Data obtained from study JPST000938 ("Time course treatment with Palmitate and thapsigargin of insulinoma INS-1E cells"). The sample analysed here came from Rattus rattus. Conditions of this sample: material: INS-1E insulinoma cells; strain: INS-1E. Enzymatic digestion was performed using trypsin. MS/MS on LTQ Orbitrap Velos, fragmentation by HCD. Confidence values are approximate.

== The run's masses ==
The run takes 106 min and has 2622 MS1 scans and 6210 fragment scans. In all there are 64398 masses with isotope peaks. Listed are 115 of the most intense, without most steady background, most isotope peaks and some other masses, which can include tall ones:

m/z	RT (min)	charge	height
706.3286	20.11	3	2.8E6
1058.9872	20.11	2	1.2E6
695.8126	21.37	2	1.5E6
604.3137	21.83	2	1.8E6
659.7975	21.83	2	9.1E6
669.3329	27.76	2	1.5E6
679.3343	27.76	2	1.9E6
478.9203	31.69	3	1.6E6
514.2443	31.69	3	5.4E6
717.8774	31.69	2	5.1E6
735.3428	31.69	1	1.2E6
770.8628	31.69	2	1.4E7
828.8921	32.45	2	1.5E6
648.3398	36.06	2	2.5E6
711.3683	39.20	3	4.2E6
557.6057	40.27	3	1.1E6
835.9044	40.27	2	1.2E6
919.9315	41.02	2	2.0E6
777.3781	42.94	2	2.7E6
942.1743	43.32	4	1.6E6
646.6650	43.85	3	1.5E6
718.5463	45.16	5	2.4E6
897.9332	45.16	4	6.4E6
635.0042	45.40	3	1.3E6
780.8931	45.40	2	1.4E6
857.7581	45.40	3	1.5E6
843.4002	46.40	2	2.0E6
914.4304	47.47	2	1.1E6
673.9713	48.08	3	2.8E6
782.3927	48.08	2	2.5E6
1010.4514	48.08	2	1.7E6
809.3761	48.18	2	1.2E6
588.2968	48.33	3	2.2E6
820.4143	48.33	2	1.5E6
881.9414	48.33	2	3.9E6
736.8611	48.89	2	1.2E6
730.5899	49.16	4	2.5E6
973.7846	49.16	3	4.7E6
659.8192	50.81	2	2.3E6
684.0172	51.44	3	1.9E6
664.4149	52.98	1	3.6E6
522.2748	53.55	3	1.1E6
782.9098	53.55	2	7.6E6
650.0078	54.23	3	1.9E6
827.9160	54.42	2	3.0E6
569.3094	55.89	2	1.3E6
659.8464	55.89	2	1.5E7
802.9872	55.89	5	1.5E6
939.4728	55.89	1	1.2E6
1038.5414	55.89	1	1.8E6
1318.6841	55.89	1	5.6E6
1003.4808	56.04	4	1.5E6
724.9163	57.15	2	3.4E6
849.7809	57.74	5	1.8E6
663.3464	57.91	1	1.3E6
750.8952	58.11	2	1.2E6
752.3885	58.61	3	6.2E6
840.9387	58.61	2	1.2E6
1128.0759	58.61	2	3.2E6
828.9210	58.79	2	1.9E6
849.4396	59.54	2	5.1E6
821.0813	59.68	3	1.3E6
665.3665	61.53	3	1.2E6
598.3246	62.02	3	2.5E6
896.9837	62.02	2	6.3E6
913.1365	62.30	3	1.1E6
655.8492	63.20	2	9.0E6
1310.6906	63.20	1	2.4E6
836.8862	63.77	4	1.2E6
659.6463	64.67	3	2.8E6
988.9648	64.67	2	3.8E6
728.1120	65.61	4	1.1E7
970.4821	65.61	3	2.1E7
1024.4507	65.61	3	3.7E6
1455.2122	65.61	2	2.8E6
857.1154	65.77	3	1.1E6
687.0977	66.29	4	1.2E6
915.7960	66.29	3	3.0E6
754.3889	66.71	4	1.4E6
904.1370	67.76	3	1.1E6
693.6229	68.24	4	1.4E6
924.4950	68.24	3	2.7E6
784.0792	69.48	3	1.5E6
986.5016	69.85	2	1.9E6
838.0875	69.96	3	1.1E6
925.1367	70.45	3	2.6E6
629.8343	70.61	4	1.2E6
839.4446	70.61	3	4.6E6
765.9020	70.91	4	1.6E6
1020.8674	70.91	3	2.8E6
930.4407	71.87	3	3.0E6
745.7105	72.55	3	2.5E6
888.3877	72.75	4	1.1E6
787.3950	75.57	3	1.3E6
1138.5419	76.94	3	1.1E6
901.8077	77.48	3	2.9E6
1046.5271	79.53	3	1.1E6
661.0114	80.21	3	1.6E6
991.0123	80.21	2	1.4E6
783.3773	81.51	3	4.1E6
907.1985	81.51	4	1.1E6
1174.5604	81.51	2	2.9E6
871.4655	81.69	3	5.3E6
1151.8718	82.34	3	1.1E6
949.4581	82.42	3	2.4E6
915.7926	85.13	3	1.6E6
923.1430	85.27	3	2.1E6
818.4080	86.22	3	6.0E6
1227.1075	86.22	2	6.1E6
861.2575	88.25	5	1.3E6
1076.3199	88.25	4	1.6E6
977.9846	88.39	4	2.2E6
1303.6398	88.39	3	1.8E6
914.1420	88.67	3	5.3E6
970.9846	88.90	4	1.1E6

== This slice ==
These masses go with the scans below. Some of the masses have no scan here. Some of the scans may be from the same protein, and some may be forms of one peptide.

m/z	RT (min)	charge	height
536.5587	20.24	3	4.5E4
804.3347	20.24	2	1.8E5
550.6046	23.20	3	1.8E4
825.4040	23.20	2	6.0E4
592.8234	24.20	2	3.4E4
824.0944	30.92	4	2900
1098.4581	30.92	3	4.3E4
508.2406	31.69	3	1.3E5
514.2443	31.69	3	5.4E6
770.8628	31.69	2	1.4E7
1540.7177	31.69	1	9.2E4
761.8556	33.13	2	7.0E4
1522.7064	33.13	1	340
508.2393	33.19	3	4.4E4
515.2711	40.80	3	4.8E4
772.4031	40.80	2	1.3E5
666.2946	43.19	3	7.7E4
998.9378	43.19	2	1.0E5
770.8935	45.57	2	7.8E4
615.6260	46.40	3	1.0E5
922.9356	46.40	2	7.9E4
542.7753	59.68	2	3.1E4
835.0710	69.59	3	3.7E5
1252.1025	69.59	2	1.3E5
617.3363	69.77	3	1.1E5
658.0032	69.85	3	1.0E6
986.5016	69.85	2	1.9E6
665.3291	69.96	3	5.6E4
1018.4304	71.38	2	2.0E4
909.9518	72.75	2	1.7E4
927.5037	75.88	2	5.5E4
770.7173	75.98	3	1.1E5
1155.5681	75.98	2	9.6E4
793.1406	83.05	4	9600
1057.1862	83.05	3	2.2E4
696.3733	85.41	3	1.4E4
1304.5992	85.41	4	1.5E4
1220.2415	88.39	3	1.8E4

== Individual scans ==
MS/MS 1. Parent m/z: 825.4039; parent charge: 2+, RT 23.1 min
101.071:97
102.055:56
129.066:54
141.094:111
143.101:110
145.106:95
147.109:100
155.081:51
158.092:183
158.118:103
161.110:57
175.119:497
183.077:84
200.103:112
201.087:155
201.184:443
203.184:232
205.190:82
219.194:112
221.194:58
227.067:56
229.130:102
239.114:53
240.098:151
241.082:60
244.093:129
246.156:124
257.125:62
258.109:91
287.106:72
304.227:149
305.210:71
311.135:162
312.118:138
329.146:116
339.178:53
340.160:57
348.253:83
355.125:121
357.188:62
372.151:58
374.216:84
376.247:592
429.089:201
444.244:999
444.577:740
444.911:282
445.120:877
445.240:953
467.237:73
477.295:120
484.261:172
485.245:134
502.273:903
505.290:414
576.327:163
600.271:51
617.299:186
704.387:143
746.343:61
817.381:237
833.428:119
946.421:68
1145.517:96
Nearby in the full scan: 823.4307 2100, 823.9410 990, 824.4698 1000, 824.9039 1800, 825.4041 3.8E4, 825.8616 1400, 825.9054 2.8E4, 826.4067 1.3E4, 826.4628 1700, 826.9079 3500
Match: [iTRAQ8plex]-AEAQEAEDQQAR, almost certain
Protein: ProSAAS (Pcsk1n, Q9QXU9, Rattus norvegicus)
Marked peaks: y1 (175.119), y2 (246.156), y3 (374.216), y4 (502.273), y5 (617.299), y6 (746.343), y7 (817.381), y8 (946.421), y10 (1145.517), b1 (376.247), b2 (505.290), b3 (576.327), b4 (704.387), b5 (833.428), y1-NH3 (158.092), y2-NH3 (229.130), y3-NH3 (357.188), y4-H2O (484.261), y4-NH3 (485.245), y5-NH3 (600.271), a1 (348.253), a2 (477.295), int(EAQ-H2O) (311.135), int(EAQ) (329.146), int(DQQ) (372.151), immonium Q (101.071), immonium E (102.055), whole tag (305.210)

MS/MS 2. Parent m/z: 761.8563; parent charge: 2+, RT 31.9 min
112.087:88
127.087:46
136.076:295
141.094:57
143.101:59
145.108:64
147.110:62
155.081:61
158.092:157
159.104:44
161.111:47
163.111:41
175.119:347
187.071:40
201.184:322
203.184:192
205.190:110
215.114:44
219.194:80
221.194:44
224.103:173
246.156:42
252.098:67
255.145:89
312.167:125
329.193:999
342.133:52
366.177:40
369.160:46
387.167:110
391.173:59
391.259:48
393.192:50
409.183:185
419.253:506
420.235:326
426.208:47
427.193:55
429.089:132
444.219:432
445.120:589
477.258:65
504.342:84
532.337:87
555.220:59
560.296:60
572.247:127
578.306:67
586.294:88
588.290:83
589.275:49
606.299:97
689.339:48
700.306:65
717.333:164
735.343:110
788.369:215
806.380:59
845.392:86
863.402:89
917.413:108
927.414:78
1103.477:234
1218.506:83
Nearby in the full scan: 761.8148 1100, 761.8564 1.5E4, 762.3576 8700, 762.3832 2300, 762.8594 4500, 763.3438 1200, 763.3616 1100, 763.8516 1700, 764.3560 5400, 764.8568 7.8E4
Match: [iTRAQ8plex]-DGEEAGAYD[Dehydrated]GPR, highly likely
Protein: Protein disulfide-isomerase A3 (Pdia3, P11598, Rattus norvegicus)
Marked peaks: y1 (175.119), y3 (329.193), y4 (426.208), y5 (589.275), y7 (717.333), y8 (788.369), y9 (917.413), y11 (1103.477), b1 (420.235), b2 (477.258), b3 (606.299), b4 (735.343), b5 (806.380), b6 (863.402), y1-NH3 (158.092), y2-NH3 (255.145), y3-NH3 (312.167), y4-NH3 (409.183), y5-NH3 (572.247), y7-NH3 (700.306), b3-H2O (588.290), b6-H2O (845.392), a3 (578.306), int(GP-CO) (127.087), int(GP) (155.081), int(GE) (187.071), int(D[Dehydrated]GP) (252.098), immonium R-NH3 (112.087), immonium Y (136.076)

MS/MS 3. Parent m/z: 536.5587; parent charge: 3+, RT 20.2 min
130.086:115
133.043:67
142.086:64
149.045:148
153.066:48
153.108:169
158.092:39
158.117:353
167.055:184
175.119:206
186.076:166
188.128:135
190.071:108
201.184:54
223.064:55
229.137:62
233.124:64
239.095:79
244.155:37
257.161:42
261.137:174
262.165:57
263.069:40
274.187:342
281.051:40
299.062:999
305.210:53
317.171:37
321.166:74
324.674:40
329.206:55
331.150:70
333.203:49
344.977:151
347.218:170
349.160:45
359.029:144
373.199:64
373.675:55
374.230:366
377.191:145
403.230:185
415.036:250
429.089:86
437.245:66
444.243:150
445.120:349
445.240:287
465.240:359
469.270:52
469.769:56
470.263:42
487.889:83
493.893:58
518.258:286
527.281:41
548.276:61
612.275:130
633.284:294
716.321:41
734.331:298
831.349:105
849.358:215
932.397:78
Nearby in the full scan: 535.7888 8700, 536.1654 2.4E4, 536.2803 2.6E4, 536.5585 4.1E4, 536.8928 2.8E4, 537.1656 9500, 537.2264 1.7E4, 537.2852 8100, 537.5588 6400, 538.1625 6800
Match: [iTRAQ8plex]-C[Carbamidomethyl]M[Oxidation]M[Oxidation]DTDDEVR, almost certain
Protein: Coatomer subunit gamma (Copg2, A0ABK0L4I3, Rattus norvegicus)
Marked peaks: y1 (175.119), y2 (274.187), y3 (403.230), y4 (518.258), y5 (633.284), y6 (734.331), y7 (849.358), b1 (465.240), b2 (612.275), y1-NH3 (158.092), y2-NH3 (257.161), y6-H2O (716.321), y7-H2O (831.349), y8-CH4SO (932.397), b2-CH4SO (548.276), a1 (437.245), immonium C(cam) (133.043), whole tag (305.210)

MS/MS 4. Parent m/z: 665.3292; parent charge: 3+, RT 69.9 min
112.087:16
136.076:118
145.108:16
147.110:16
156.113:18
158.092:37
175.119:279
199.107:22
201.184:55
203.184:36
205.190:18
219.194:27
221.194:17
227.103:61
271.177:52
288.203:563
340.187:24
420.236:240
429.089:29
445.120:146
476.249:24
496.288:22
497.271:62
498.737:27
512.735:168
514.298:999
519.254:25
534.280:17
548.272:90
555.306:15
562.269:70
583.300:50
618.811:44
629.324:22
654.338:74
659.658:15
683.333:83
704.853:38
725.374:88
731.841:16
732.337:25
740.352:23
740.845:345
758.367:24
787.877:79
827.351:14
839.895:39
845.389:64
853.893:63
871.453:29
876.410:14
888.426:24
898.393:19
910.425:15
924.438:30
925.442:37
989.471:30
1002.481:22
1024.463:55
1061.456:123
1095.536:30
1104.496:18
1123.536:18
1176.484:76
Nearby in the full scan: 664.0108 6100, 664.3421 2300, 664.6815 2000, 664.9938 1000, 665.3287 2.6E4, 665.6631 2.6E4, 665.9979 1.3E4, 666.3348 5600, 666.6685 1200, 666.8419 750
Match: no peptide assigned

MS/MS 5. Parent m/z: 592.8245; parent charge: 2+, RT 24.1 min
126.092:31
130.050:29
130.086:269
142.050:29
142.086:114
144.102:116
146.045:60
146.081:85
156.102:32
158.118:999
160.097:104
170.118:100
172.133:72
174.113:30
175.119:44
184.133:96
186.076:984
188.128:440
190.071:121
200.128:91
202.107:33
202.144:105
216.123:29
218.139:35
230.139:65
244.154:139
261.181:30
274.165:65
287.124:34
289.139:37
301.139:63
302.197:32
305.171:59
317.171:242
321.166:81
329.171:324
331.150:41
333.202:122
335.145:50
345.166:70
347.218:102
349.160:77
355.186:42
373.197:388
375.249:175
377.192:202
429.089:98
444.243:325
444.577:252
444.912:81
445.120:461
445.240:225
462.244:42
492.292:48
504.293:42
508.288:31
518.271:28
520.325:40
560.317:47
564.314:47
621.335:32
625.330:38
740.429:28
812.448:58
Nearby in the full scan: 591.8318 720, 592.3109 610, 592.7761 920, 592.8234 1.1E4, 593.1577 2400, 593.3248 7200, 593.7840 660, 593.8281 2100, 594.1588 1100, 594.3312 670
Match: unknown

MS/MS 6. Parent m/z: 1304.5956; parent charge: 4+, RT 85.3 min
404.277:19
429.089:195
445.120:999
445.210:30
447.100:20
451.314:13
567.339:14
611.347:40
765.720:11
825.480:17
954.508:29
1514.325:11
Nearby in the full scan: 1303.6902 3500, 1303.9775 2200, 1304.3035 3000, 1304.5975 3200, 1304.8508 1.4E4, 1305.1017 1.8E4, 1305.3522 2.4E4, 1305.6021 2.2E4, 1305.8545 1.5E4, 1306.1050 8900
Match: [iTRAQ8plex]-VYGGC[Carbamidomethyl]LC[Carbamidomethyl]YGPPIENGFYYDM[Oxidation]YLEEGGVSSNDFSSLETLC[Carbamidomethyl]K[iTRAQ8plex], about even
Protein: Threonine--tRNA ligase 1, cytoplasmic (Tars1, Q5XHY5, Rattus norvegicus), if the peptide is right
Marked peaks: y1 (451.314), y2 (611.347), y4 (825.480), b1 (404.277), b2 (567.339), b6 (954.508)

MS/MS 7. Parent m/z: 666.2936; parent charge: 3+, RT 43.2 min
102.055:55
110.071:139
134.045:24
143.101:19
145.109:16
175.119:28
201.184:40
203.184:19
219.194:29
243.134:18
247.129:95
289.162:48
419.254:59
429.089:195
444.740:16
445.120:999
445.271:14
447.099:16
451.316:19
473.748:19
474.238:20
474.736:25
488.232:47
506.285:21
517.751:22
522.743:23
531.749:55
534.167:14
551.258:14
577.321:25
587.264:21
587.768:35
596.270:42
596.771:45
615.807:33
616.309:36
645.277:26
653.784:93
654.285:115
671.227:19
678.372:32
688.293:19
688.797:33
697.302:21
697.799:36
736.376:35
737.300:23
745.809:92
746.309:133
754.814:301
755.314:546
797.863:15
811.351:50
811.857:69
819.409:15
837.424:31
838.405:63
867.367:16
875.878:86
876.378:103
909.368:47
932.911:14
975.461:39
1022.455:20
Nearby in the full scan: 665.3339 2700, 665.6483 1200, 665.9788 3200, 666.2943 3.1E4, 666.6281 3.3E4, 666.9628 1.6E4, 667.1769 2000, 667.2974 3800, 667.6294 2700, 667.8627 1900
Match: [iTRAQ8plex]-NSATC[Carbamidomethyl]HSEDSDLEID, almost certain
Protein: Phosducin-like protein (Pdcl, Q63737, Rattus norvegicus)
Marked peaks: y1 (134.045), y2 (247.129), b1 (419.254), b2 (506.285), b3 (577.321), b4 (678.372), b5 (838.405), b6 (975.461), b6++ (488.232), b7++ (531.749), b8++ (596.270), b9++ (653.784), b10++ (697.302), b11++ (754.814), b12++ (811.351), b13++ (875.878), y13-H2O++ (737.300), b7-H2O++ (522.743), b8-H2O++ (587.264), b9-NH3++ (645.277), b10-H2O++ (688.293), b11-H2O++ (745.809), b13-NH3++ (867.367), immonium E (102.055), immonium H (110.071), b8++ M+1 (596.771), b9++ M+1 (654.285), b10++ M+1 (697.799), b11-H2O++ M+1 (746.309), b11++ M+1 (755.314), b12++ M+1 (811.857), b13++ M+1 (876.378)

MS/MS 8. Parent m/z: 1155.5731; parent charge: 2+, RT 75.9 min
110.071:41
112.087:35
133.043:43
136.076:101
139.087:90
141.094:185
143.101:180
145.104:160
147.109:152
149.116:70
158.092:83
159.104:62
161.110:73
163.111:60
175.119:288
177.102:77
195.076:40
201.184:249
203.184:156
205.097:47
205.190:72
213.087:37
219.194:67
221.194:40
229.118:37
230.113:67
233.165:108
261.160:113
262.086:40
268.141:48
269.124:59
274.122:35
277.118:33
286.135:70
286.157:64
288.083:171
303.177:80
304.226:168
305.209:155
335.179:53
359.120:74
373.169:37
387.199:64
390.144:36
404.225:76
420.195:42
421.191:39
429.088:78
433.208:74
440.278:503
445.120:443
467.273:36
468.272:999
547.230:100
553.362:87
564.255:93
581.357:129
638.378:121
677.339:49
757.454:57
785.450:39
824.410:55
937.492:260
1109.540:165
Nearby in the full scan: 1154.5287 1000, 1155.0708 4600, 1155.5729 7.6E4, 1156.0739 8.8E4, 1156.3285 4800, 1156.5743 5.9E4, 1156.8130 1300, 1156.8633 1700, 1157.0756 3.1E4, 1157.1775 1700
Match: [iTRAQ8plex]-YIGFETAN[Deamidated]GDIFIC[Carbamidomethyl]TQR, highly likely
Protein: Leucine--tRNA ligase, cytoplasmic (Lars1, Q5PPJ6, Rattus norvegicus)
Marked peaks: y1 (175.119), y2 (303.177), y3 (404.225), y4 (564.255), y5 (677.339), y6 (824.410), y7 (937.492), y9 (1109.540), b1 (468.272), b2 (581.357), b3 (638.378), b4 (785.450), y1-NH3 (158.092), y3-NH3 (387.199), y4-NH3 (547.230), a1 (440.278), a2 (553.362), a4 (757.454), int(GF-CO) (177.102), int(GF) (205.097), int(DI) (229.118), int(TQ) (230.113), int(IF-CO) (233.165), int(IF) (261.160), int(C[Carbamidomethyl]T) (262.086), int(IC[Carbamidomethyl]) (274.122), int(FE) (277.118), int(GDI) (286.135), int(N[Deamidated]GD) (288.083), int(AN[Deamidated]GD) (359.120), int(C[Carbamidomethyl]TQ) (390.144), int(FIC[Carbamidomethyl]) (421.191), int(GDIF) (433.208), immonium R-NH3 (112.087), immonium C(cam) (133.043), immonium Y (136.076), whole tag (305.209)

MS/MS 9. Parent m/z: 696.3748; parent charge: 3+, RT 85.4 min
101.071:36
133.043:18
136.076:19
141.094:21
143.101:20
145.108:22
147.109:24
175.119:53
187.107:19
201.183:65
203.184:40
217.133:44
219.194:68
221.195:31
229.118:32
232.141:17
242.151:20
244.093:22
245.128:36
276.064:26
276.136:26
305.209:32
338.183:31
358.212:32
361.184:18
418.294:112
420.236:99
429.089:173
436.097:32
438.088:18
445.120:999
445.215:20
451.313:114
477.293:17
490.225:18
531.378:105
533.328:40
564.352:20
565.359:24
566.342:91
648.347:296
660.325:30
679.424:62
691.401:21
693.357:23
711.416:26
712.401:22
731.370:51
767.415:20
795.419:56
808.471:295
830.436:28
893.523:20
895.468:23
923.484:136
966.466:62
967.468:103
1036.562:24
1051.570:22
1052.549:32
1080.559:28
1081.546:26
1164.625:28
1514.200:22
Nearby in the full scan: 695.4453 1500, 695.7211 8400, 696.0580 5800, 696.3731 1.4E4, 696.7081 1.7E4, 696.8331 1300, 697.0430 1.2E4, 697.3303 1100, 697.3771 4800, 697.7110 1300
Match: [iTRAQ8plex]-DLDFQLQDPFLLYR, almost certain
Protein: 5'-(N(7)-methylguanosine 5'-triphospho)-[mRNA] hydrolase (Dcp1b, D3ZZJ7, Rattus norvegicus)
Marked peaks: y1 (175.119), y2 (338.183), y4 (564.352), y5 (711.416), y6 (808.471), y8 (1051.570), b1 (420.236), b2 (533.328), b3 (648.347), b4 (795.419), b5 (923.484), b6 (1036.562), b7 (1164.625), a4 (767.415), int(PFL) (358.212), immonium Q (101.071), immonium Y (136.076), whole tag (305.209)

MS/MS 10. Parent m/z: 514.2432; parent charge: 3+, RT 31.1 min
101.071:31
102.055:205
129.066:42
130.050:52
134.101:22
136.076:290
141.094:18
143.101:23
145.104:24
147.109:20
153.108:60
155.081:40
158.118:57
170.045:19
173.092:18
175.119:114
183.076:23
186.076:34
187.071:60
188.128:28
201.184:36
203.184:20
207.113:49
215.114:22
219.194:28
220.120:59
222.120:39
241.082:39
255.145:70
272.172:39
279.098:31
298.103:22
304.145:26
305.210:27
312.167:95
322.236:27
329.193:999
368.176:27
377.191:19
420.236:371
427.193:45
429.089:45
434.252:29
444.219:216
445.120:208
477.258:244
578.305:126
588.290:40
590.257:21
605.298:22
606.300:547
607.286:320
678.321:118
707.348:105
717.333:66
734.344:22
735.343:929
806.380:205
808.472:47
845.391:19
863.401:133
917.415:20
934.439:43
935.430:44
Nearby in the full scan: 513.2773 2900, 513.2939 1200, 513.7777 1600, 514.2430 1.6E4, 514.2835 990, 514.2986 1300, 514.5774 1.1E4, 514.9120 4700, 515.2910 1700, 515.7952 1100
Relative to scan 2, this peptide measures about 18.01 Da heavier. Recurring here: scan 2's b1, b2, b3, b4, b5, b6, y1 and y3. Moved by the same mass: scan 2's y4 to 444.219, y5 to 607.286, y9 to 935.430.
Match: [iTRAQ8plex]-DGEEAGAYDGPR, almost certain
Protein: Protein disulfide-isomerase A3 (Pdia3, P11598, Rattus norvegicus)
Marked peaks: y1 (175.119), y2 (272.172), y3 (329.193), y4 (444.219), y5 (607.286), y5++ (304.145), y6 (678.321), y7++ (368.176), y9 (935.430), b1 (420.236), b2 (477.258), b3 (606.300), b4 (735.343), b5 (806.380), b6 (863.401), b7 (934.439), y2-NH3 (255.145), y3-NH3 (312.167), y4-NH3 (427.193), y5-NH3 (590.257), y9-H2O (917.415), b3-H2O (588.290), b4-H2O (717.333), b6-H2O (845.391), a3 (578.305), a4 (707.348), int(AG-CO) (101.071), int(AG) (129.066), int(GP) (155.081), int(GE) (187.071), int(YD) (279.098), immonium E (102.055), immonium Y (136.076), whole tag (305.210)

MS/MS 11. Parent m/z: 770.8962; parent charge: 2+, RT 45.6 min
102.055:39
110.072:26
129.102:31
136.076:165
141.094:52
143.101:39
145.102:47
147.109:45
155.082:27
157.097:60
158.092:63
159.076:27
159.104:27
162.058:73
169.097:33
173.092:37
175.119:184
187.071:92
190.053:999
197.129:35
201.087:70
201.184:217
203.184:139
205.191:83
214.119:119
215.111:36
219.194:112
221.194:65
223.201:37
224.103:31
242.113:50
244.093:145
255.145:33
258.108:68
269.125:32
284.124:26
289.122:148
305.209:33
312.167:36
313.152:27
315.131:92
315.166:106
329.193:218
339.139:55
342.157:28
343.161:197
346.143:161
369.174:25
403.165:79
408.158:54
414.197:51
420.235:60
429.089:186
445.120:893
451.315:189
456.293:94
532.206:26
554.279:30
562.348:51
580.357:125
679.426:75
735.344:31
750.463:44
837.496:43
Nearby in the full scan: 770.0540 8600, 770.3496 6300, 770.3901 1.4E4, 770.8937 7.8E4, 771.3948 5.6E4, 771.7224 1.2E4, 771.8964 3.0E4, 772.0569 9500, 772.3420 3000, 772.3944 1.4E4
Match: [Acetyl]-M[Oxidation]VGGEATSAVEK[iTRAQ8plex], almost certain
Protein: CDKN2AIP N-terminal-like protein (Cdkn2aipnl, Q5RK03, Rattus norvegicus)
Marked peaks: y1 (451.315), y2 (580.357), y3 (679.426), y4 (750.463), y5 (837.496), b1 (190.053), b2 (289.122), b3 (346.143), b4 (403.165), b5 (532.206), y2-H2O (562.348), a1 (162.058), int(VGG) (214.119), int(GGE) (244.093), int(GEA) (258.108), int(GGEA) (315.131), int(VGGE) (343.161), immonium E (102.055), whole tag (305.209)

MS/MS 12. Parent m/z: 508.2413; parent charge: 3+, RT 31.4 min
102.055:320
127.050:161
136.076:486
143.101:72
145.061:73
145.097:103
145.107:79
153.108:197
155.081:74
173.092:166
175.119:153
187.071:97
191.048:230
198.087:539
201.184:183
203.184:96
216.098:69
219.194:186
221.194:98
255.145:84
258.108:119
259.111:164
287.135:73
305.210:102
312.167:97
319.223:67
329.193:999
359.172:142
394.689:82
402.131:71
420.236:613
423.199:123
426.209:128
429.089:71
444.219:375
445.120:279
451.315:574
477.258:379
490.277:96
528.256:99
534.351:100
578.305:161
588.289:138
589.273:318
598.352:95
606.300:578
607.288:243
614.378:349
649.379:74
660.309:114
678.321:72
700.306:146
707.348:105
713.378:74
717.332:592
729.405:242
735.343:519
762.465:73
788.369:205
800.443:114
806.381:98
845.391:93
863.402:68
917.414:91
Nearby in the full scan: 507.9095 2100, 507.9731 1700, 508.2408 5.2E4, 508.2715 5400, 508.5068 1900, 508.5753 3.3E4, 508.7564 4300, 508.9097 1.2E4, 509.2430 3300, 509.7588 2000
Same neutral mass and time as scan 2, whose b5, b6, y3, y4, y5, y7, y8 and y9 are here too. So this is probably the same peptide, although on its own this scan gives no match.
Match: unknown

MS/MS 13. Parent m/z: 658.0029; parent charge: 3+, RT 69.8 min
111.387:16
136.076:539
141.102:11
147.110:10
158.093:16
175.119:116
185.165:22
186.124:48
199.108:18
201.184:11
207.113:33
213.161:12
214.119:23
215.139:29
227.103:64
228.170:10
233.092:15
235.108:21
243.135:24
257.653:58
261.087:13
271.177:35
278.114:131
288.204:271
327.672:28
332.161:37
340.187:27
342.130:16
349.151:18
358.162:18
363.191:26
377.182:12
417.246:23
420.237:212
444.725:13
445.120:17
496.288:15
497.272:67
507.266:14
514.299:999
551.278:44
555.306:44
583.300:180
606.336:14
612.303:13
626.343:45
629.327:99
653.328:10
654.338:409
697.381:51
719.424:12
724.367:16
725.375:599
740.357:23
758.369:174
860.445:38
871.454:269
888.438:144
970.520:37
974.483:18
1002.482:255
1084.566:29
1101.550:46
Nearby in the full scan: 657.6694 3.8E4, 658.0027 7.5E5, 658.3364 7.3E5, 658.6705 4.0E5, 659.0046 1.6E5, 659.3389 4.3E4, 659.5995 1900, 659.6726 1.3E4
Match: [iTRAQ8plex]-DYAAYNVLEDPELR, almost certain
Protein: Glutaredoxin-related protein 5, mitochondrial (Glrx5, D4ADD7, Rattus norvegicus)
Marked peaks: y1 (175.119), y2 (288.204), y3 (417.246), y4 (514.299), y4++ (257.653), y5 (629.327), y6 (758.369), y7 (871.454), y8 (970.520), y9 (1084.566), b1 (420.237), b2 (583.300), b3 (654.338), b4 (725.375), b5 (888.438), b6 (1002.482), b7 (1101.550), y1-NH3 (158.093), y2-NH3 (271.177), y4-H2O (496.288), y4-NH3 (497.272), y5-NH3 (612.303), y6-H2O (740.357), a2 (555.306), a3 (626.343), a4 (697.381), a5 (860.445), a6 (974.483), int(VL-CO) (185.165), int(NV-CO) (186.124), int(PE-CO) (199.108), int(YA-CO) (207.113), int(VL) (213.161), int(NV) (214.119), int(LE-CO) (215.139), int(PE) (227.103), int(YA) (235.108), int(LE) (243.135), int(YN) (278.114), int(PEL) (340.187), int(EDP) (342.130), int(AYN) (349.151), int(LED) (358.162), int(YNV) (377.182), immonium Y (136.076)

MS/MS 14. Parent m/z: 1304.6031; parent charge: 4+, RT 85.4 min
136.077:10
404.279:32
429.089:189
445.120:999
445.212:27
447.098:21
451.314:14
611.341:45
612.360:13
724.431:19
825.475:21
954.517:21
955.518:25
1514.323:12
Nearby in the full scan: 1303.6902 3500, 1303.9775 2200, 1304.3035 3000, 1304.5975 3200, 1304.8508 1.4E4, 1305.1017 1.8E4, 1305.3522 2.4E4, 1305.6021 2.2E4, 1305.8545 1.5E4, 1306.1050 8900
Match: [iTRAQ8plex]-VYGGC[Carbamidomethyl]LC[Carbamidomethyl]YGPPIENGFYYDM[Oxidation]YLEEGGVSSNDFSSLETLC[Carbamidomethyl]K[iTRAQ8plex], about even
Protein: Threonine--tRNA ligase 1, cytoplasmic (Tars1, Q5XHY5, Rattus norvegicus), if the peptide is right
Marked peaks: y1 (451.314), y2 (611.341), y3 (724.431), y4 (825.475), b1 (404.279), b6 (954.517), immonium Y (136.077)

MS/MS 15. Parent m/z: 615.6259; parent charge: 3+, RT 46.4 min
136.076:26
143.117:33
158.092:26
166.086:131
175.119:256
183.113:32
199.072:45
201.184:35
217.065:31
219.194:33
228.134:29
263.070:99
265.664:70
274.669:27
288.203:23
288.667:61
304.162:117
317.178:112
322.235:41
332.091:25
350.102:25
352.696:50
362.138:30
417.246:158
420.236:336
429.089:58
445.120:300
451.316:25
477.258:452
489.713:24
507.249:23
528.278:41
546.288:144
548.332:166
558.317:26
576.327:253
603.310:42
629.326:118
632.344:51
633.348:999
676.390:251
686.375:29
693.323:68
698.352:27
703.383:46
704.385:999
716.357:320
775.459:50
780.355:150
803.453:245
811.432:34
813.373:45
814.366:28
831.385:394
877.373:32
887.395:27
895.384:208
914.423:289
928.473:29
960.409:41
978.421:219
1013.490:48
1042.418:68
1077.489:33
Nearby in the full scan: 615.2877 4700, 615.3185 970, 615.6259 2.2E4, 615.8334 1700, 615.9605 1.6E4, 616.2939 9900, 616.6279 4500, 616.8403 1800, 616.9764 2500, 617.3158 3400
Match: [iTRAQ8plex]-DGVGAVM[Oxidation]DSM[Oxidation]ELER, almost certain
Protein: Elongation factor G, mitochondrial (Gfm1, Q07803, Rattus norvegicus)
Marked peaks: y1 (175.119), y2 (304.162), y3 (417.246), y4 (546.288), y5 (693.323), y6 (780.355), y7 (895.384), y8 (1042.418), b1 (420.236), b2 (477.258), b3 (576.327), b4 (633.348), b5 (704.385), b6 (803.453), y1-NH3 (158.092), y4-H2O (528.278), y5-CH4SO (629.326), y6-CH4SO (716.357), y7-CH4SO (831.385), y7-H2O (877.373), y8-CH4SO (978.421), y9-CH4SO (1077.489), b3-H2O (558.317), b5-H2O (686.375), a3 (548.332), a5 (676.390), a6 (775.459), int(VGA) (228.134), int(M[Oxidation]D) (263.070), int(M[Oxidation]DS-H2O) (332.091), int(M[Oxidation]DS) (350.102), int(VM[Oxidation]D) (362.138)

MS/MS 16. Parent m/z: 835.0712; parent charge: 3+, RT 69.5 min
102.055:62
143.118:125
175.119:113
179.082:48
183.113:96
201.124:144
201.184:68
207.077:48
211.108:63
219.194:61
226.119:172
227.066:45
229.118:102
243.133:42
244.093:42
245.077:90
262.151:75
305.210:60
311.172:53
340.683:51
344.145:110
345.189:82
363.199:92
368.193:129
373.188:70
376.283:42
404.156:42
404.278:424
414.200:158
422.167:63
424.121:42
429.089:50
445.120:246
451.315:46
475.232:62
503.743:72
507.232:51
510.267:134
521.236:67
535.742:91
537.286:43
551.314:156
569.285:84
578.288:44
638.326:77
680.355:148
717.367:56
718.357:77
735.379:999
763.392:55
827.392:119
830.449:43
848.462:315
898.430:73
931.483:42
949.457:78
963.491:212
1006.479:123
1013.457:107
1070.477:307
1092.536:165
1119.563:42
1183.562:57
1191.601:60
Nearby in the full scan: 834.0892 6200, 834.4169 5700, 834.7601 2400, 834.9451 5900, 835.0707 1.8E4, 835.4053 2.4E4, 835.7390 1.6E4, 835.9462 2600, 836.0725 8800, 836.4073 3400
Match: [iTRAQ8plex]-VM[Oxidation]EM[Oxidation]ADGIEVEDLPQFTSR, almost certain
Protein: CDKN2AIP N-terminal-like protein (Cdkn2aipnl, Q5RK03, Rattus norvegicus)
Marked peaks: y1 (175.119), y2 (262.151), y3 (363.199), y4 (510.267), y5 (638.326), y6 (735.379), y6++ (368.193), y7 (848.462), y8 (963.491), y9 (1092.536), y10 (1191.601), y12++ (717.367), b1 (404.278), b2 (551.314), b3 (680.355), b4 (827.392), b5 (898.430), b6 (1013.457), b7 (1070.477), b8 (1183.562), y3-H2O (345.189), y6-NH3 (718.357), y7-H2O (830.449), b4-CH4SO (763.392), b6-CH4SO (949.457), b7-CH4SO (1006.479), b8-CH4SO (1119.563), a1 (376.283), int(EV-CO) (201.124), int(EV-H2O) (211.108), int(PQ) (226.119), int(ED-H2O) (227.066), int(EV) (229.118), int(IE) (243.133), int(ADG) (244.093), int(ED) (245.077), int(VED) (344.145), int(PQF) (373.188), int(M[Oxidation]EM[Oxidation]) (424.121), immonium E (102.055), whole tag (305.210)

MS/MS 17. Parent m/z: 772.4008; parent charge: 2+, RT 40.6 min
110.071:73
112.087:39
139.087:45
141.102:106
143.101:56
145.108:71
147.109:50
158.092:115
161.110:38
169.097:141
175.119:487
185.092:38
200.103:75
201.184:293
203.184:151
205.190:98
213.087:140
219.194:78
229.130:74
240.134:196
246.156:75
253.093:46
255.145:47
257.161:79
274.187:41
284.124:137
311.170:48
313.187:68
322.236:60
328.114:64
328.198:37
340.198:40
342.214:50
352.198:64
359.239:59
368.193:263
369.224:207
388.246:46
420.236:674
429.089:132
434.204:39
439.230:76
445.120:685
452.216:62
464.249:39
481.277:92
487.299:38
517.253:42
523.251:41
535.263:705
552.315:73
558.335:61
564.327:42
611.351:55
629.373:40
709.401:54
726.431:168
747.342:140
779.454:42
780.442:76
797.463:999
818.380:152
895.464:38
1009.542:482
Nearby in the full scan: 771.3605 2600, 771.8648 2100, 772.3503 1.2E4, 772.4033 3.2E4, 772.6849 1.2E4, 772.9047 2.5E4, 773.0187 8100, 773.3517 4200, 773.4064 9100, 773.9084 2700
Match: [iTRAQ8plex]-DDPDAPAAQLAR, almost certain
Protein: ProSAAS (Pcsk1n, Q9QXU9, Rattus norvegicus)
Marked peaks: y1 (175.119), y2 (246.156), y3 (359.239), y4 (487.299), y5 (558.335), y6 (629.373), y7 (726.431), y8 (797.463), y10 (1009.542), b1 (420.236), b2 (535.263), b4 (747.342), b5 (818.380), y1-NH3 (158.092), y2-NH3 (229.130), y3-NH3 (342.214), y7-NH3 (709.401), y8-NH3 (780.442), y9-NH3 (895.464), b2-H2O (517.253), int(AP-CO) (141.102), int(AP) (169.097), int(DP-CO) (185.092), int(AQ) (200.103), int(DP) (213.087), int(APA) (240.134), int(PDA) (284.124), int(APAA) (311.170), int(AQL) (313.187), int(DPD) (328.114), int(PAAQ) (368.193), int(PDAPA) (452.216), int(PAAQL) (481.277), int(PDAPAA) (523.251), int(PAAQLA) (552.315), immonium R-NH3 (112.087)

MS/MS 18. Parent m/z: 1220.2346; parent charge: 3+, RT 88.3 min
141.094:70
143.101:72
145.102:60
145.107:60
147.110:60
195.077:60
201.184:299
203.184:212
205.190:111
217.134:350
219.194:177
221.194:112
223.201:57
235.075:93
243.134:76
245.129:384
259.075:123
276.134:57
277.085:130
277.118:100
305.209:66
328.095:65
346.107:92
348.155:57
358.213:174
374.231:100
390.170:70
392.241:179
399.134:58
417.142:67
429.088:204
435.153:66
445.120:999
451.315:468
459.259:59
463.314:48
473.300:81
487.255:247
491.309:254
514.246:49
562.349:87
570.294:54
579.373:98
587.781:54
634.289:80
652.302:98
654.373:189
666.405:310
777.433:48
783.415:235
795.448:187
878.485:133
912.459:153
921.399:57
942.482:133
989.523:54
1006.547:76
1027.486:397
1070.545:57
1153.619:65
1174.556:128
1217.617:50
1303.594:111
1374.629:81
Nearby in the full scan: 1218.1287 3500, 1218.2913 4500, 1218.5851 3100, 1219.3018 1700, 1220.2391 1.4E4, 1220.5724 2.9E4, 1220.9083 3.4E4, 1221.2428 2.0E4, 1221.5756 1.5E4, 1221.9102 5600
Match: [iTRAQ8plex]-SVYEEDFEAPFLEM[Oxidation]SAEFFQM[Oxidation]ESQK[iTRAQ8plex], almost certain
Protein: Cullin-3 (Cul3, B5DF89, Rattus norvegicus)
Marked peaks: y1 (451.315), y2 (579.373), y3 (666.405), y4 (795.448), y5 (942.482), y6 (1070.545), y7 (1217.617), b1 (392.241), b2 (491.309), b3 (654.373), b4 (783.415), b5 (912.459), b6 (1027.486), b7 (1174.556), b8 (1303.594), b9 (1374.629), y2-NH3 (562.349), y4-H2O (777.433), y5-CH4SO (878.485), y6-CH4SO (1006.547), y7-CH4SO (1153.619), b2-H2O (473.300), a2 (463.314), int(FEA) (348.155), int(PFL) (358.213), int(LEM[Oxidation]) (390.170), int(EM[Oxidation]SA) (435.153), int(PFLE) (487.255), int(PFLEM[Oxidation]) (634.289), whole tag (305.209)

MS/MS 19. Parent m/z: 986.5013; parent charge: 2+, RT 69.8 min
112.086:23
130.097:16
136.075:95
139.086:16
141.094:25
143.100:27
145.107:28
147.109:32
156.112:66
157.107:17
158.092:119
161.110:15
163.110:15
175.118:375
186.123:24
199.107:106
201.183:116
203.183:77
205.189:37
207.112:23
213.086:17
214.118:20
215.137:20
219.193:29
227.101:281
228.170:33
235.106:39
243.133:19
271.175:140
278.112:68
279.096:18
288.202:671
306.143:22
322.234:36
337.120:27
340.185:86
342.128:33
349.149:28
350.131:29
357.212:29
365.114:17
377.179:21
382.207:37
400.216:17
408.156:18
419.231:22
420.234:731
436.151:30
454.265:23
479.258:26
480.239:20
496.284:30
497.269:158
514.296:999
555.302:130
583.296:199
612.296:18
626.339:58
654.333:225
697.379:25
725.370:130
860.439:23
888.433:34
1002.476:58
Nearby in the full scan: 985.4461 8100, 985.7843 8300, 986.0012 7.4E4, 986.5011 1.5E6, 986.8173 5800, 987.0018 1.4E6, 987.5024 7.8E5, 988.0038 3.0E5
The same neutral mass as scan 13, in a different charge state and at about the same time. The peaks in common include scan 13's b2, b3, b4, b5, b6, y1, y2 and y4.
Match: [iTRAQ8plex]-DYAAYNVLEDPELR, almost certain
Protein: Glutaredoxin-related protein 5, mitochondrial (Glrx5, D4ADD7, Rattus norvegicus)
Marked peaks: y1 (175.118), y2 (288.202), y4 (514.296), b1 (420.234), b2 (583.296), b3 (654.333), b4 (725.370), b5 (888.433), b6 (1002.476), y1-H2O (157.107), y1-NH3 (158.092), y2-NH3 (271.175), y3-NH3 (400.216), y4-H2O (496.284), y4-NH3 (497.269), y5-NH3 (612.296), a2 (555.302), a3 (626.339), a4 (697.379), a5 (860.439), int(NV-CO) (186.123), int(PE-CO) (199.107), int(YA-CO) (207.112), int(DP) (213.086), int(NV) (214.118), int(LE-CO) (215.137), int(PE) (227.101), int(YA) (235.106), int(LE) (243.133), int(YN) (278.112), int(YAA) (306.143), int(PEL) (340.185), int(EDP) (342.128), int(AYN) (349.149), int(YNV) (377.179), immonium R-NH3 (112.086), immonium Y (136.075)

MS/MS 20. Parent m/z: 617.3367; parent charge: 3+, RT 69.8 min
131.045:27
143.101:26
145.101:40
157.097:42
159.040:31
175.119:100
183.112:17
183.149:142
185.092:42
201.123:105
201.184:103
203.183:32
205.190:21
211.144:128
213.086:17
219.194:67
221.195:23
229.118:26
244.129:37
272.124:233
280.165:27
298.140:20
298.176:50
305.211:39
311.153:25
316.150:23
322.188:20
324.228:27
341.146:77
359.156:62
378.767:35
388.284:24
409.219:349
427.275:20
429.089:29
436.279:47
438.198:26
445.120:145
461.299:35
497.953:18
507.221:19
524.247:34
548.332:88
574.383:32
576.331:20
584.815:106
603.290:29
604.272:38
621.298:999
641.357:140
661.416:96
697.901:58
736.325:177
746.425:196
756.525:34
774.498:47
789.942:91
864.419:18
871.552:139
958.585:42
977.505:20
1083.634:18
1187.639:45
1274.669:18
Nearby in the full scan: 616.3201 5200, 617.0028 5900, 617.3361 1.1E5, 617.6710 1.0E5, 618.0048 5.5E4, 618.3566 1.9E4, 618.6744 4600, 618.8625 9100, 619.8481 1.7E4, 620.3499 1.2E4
Match: [Acetyl]-DLISSLSLGELALSFSR, about even
Protein: Trimeric intracellular cation channel type A (Tmem38a, A6ZIQ8, Rattus norvegicus), if the peptide is right
Marked peaks: y1 (175.119), y3 (409.219), y12-H2O (1274.669)

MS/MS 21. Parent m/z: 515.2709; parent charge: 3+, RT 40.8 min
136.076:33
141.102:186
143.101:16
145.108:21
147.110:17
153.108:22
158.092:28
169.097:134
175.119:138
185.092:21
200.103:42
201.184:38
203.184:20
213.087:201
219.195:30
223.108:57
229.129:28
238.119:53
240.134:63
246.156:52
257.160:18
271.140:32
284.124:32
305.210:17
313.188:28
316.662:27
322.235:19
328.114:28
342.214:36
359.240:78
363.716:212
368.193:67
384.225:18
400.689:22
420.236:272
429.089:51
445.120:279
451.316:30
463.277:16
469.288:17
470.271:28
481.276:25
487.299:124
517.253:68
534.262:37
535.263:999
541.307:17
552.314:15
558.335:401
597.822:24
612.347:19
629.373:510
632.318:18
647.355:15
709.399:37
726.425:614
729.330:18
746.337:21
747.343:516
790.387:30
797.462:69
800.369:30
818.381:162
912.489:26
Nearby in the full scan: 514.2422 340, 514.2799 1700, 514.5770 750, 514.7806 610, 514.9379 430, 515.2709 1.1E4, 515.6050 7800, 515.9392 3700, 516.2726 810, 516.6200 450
The same neutral mass as scan 17, in a different charge state and at about the same time. Recurring here: that scan's y1, y2, y3, y4, y5, y6, y7 and y8.
Match: [iTRAQ8plex]-DDPDAPAAQLAR, almost certain
Protein: ProSAAS (Pcsk1n, Q9QXU9, Rattus norvegicus)
Marked peaks: y1 (175.119), y2 (246.156), y3 (359.240), y4 (487.299), y5 (558.335), y6 (629.373), y7 (726.425), y7++ (363.716), y8 (797.462), y9 (912.489), b1 (420.236), b2 (535.263), b3 (632.318), b4 (747.343), b5 (818.381), y1-NH3 (158.092), y2-NH3 (229.129), y3-NH3 (342.214), y4-H2O (469.288), y4-NH3 (470.271), y5-NH3 (541.307), y6-NH3 (612.347), y7-NH3 (709.399), b2-H2O (517.253), b4-H2O (729.330), b5-H2O (800.369), a5 (790.387), int(AP-CO) (141.102), int(AP) (169.097), int(DP-CO) (185.092), int(AQ) (200.103), int(DP) (213.087), int(APA) (240.134), int(AAQ) (271.140), int(PDA) (284.124), int(AQL) (313.188), int(DPD) (328.114), int(PAAQ) (368.193), int(AAQL) (384.225), int(PAAQL) (481.276), int(PAAQLA) (552.314), whole tag (305.210)

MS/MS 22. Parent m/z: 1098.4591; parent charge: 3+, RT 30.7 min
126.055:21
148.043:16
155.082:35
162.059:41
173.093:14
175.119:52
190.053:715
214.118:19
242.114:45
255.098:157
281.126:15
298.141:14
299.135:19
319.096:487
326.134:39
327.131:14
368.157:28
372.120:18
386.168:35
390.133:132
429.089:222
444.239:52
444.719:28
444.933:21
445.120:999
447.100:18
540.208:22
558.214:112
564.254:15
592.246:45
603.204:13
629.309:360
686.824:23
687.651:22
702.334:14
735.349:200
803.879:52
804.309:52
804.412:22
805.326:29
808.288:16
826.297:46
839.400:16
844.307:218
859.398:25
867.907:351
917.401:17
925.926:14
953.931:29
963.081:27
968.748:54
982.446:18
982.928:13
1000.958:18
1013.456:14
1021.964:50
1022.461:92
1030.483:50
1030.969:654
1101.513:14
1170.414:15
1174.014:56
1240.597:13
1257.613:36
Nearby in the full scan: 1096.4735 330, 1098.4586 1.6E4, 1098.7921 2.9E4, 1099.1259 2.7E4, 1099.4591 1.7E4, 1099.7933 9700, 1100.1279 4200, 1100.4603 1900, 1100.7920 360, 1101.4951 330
Match: [Acetyl]-M[Oxidation]EAPGSGSGDGGGDPGGDGAHPDARGPSSGPC[Carbamidomethyl]AAAR, highly likely
Protein: Phosphatidylinositol 3,4,5-trisphosphate-dependent Rac exchanger 1 protein (Prex1, A0A8I6GLR6, Rattus norvegicus)
Marked peaks: y1 (175.119), y7 (702.334), y13 (1257.613), y13++ (629.309), y14++ (686.824), y15++ (735.349), y16++ (803.879), y17++ (839.400), y18++ (867.907), y20++ (953.931), y21++ (982.446), y22++ (1030.969), y26++ (1174.014), y33+++ (968.748), b1 (190.053), b2 (319.096), b3 (390.133), y11-NH3 (1013.456), y22-H2O++ (1021.964), y22-NH3++ (1022.461), b2-CH4SO (255.098), b3-CH4SO (326.134), b3-H2O (372.120), a1 (162.059), int(PG) (155.082), int(AAA) (214.118), int(PGS) (242.114), int(EAP) (298.141), int(PGSG) (299.135), int(GGDP) (327.131), int(PGSGS) (386.168)

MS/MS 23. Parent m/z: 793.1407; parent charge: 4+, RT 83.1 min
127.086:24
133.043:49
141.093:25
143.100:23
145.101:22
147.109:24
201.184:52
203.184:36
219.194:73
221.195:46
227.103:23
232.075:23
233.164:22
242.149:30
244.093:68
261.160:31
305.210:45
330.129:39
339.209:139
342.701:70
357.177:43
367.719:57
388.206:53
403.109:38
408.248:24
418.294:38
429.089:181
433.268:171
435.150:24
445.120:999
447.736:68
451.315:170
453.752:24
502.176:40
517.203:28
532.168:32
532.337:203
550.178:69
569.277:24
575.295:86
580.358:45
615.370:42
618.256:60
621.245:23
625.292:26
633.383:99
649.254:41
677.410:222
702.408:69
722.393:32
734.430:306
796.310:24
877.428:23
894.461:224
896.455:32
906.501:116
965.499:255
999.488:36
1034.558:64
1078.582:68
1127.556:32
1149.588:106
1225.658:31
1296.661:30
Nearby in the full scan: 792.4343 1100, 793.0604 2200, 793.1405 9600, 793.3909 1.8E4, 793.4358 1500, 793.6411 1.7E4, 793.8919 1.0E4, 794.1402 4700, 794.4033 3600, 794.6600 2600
Match: [iTRAQ8plex]-QVTC[Carbamidomethyl]LQDFFGDDDVFIAC[Carbamidomethyl]GPEK[iTRAQ8plex], almost certain
Protein: Serine/threonine-protein kinase DCLK2 (Dclk2, Q5MPA9, Rattus norvegicus)
Marked peaks: y1 (451.315), y2 (580.358), y3 (677.410), y3++ (339.209), y4 (734.430), y4++ (367.719), y5 (894.461), y5++ (447.736), y6 (965.499), y7 (1078.582), y8 (1225.658), b1 (433.268), b2 (532.337), b3 (633.383), b5 (906.501), b6 (1034.558), b7 (1149.588), b8 (1296.661), y5-NH3 (877.428), b3-H2O (615.370), int(PE) (227.103), int(AC[Carbamidomethyl]) (232.075), int(FI-CO) (233.164), int(LQ) (242.149), int(QD) (244.093), int(FI) (261.160), int(DDV) (330.129), int(LQD) (357.177), int(GDDD) (403.109), int(FGDD) (435.150), int(C[Carbamidomethyl]LQD) (517.203), immonium C(cam) (133.043), whole tag (305.210)

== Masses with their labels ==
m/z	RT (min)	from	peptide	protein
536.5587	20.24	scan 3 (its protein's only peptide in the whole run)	[iTRAQ8plex]-C[Carbamidomethyl]M[Oxidation]M[Oxidation]DTDDEVR	Copg2 (rests on one peptide)
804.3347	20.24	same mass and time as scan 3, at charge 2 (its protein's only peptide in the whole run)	[iTRAQ8plex]-C[Carbamidomethyl]M[Oxidation]M[Oxidation]DTDDEVR	Copg2 (rests on one peptide)
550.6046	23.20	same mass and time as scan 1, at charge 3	[iTRAQ8plex]-AEAQEAEDQQAR	Pcsk1n
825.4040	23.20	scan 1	[iTRAQ8plex]-AEAQEAEDQQAR	Pcsk1n
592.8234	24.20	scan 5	unknown	-
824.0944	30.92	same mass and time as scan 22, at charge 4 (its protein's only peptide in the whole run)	[Acetyl]-M[Oxidation]EAPGSGSGDGGGDPGGDGAHPDARGPSSGPC[Carbamidomethyl]AAAR	Prex1 (rests on one peptide)
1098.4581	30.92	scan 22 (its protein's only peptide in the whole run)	[Acetyl]-M[Oxidation]EAPGSGSGDGGGDPGGDGAHPDARGPSSGPC[Carbamidomethyl]AAAR	Prex1 (rests on one peptide)
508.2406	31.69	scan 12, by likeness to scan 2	[iTRAQ8plex]-DGEEAGAYD[Dehydrated]GPR	Pdia3
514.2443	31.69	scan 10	[iTRAQ8plex]-DGEEAGAYDGPR	Pdia3
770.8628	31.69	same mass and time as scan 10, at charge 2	[iTRAQ8plex]-DGEEAGAYDGPR	Pdia3
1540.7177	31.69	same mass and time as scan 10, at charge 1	[iTRAQ8plex]-DGEEAGAYDGPR	Pdia3
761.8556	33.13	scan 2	[iTRAQ8plex]-DGEEAGAYD[Dehydrated]GPR	Pdia3
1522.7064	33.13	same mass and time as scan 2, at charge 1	[iTRAQ8plex]-DGEEAGAYD[Dehydrated]GPR	Pdia3
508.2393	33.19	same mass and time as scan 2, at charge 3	[iTRAQ8plex]-DGEEAGAYD[Dehydrated]GPR	Pdia3
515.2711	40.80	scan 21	[iTRAQ8plex]-DDPDAPAAQLAR	Pcsk1n
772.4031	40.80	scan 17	[iTRAQ8plex]-DDPDAPAAQLAR	Pcsk1n
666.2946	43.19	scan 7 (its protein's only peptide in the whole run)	[iTRAQ8plex]-NSATC[Carbamidomethyl]HSEDSDLEID	Pdcl (rests on one peptide)
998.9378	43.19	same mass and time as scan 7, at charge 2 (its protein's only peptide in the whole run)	[iTRAQ8plex]-NSATC[Carbamidomethyl]HSEDSDLEID	Pdcl (rests on one peptide)
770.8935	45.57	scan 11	[Acetyl]-M[Oxidation]VGGEATSAVEK[iTRAQ8plex]	Cdkn2aipnl
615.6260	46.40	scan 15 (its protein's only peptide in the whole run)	[iTRAQ8plex]-DGVGAVM[Oxidation]DSM[Oxidation]ELER	Gfm1 (rests on one peptide)
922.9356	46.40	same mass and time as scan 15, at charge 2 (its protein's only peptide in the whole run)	[iTRAQ8plex]-DGVGAVM[Oxidation]DSM[Oxidation]ELER	Gfm1 (rests on one peptide)
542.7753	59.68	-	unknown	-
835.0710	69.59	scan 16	[iTRAQ8plex]-VM[Oxidation]EM[Oxidation]ADGIEVEDLPQFTSR	Cdkn2aipnl
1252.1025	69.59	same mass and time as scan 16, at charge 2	[iTRAQ8plex]-VM[Oxidation]EM[Oxidation]ADGIEVEDLPQFTSR	Cdkn2aipnl
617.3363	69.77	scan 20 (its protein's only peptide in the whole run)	[Acetyl]-DLISSLSLGELALSFSR (uncertain)	Tmem38a, if the peptide is right (rests on one peptide)
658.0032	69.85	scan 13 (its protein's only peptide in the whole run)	[iTRAQ8plex]-DYAAYNVLEDPELR	Glrx5 (rests on one peptide)
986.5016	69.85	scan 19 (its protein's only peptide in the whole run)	[iTRAQ8plex]-DYAAYNVLEDPELR	Glrx5 (rests on one peptide)
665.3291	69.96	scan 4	unknown	-
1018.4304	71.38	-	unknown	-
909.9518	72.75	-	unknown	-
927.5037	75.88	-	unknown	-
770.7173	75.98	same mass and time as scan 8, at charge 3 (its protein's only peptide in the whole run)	[iTRAQ8plex]-YIGFETAN[Deamidated]GDIFIC[Carbamidomethyl]TQR	Lars1 (rests on one peptide)
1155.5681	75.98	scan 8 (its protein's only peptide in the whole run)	[iTRAQ8plex]-YIGFETAN[Deamidated]GDIFIC[Carbamidomethyl]TQR	Lars1 (rests on one peptide)
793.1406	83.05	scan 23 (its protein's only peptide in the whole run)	[iTRAQ8plex]-QVTC[Carbamidomethyl]LQDFFGDDDVFIAC[Carbamidomethyl]GPEK[iTRAQ8plex]	Dclk2 (rests on one peptide)
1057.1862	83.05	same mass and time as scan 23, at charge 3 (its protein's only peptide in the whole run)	[iTRAQ8plex]-QVTC[Carbamidomethyl]LQDFFGDDDVFIAC[Carbamidomethyl]GPEK[iTRAQ8plex]	Dclk2 (rests on one peptide)
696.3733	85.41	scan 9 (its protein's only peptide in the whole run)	[iTRAQ8plex]-DLDFQLQDPFLLYR	Dcp1b (rests on one peptide)
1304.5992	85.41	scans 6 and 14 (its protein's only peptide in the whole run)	[iTRAQ8plex]-VYGGC[Carbamidomethyl]LC[Carbamidomethyl]YGPPIENGFYYDM[Oxidation]YLEEGGVSSNDFSSLETLC[Carbamidomethyl]K[iTRAQ8plex] (uncertain)	Tars1, if the peptide is right (rests on one peptide)
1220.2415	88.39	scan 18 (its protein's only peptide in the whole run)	[iTRAQ8plex]-SVYEEDFEAPFLEM[Oxidation]SAEFFQM[Oxidation]ESQK[iTRAQ8plex]	Cul3 (rests on one peptide)

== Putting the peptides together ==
- Scans 1, 17 and 21: 2 peptides of ProSAAS (Pcsk1n, Q9QXU9, Rattus norvegicus). These scans cover residues 93-104 and 127-138 of its 260 residues.
- Scans 11 and 16: 2 peptides of CDKN2AIP N-terminal-like protein (Cdkn2aipnl, Q5RK03, Rattus norvegicus). These scans cover residues 1-12 and 89-107 of its 116 residues.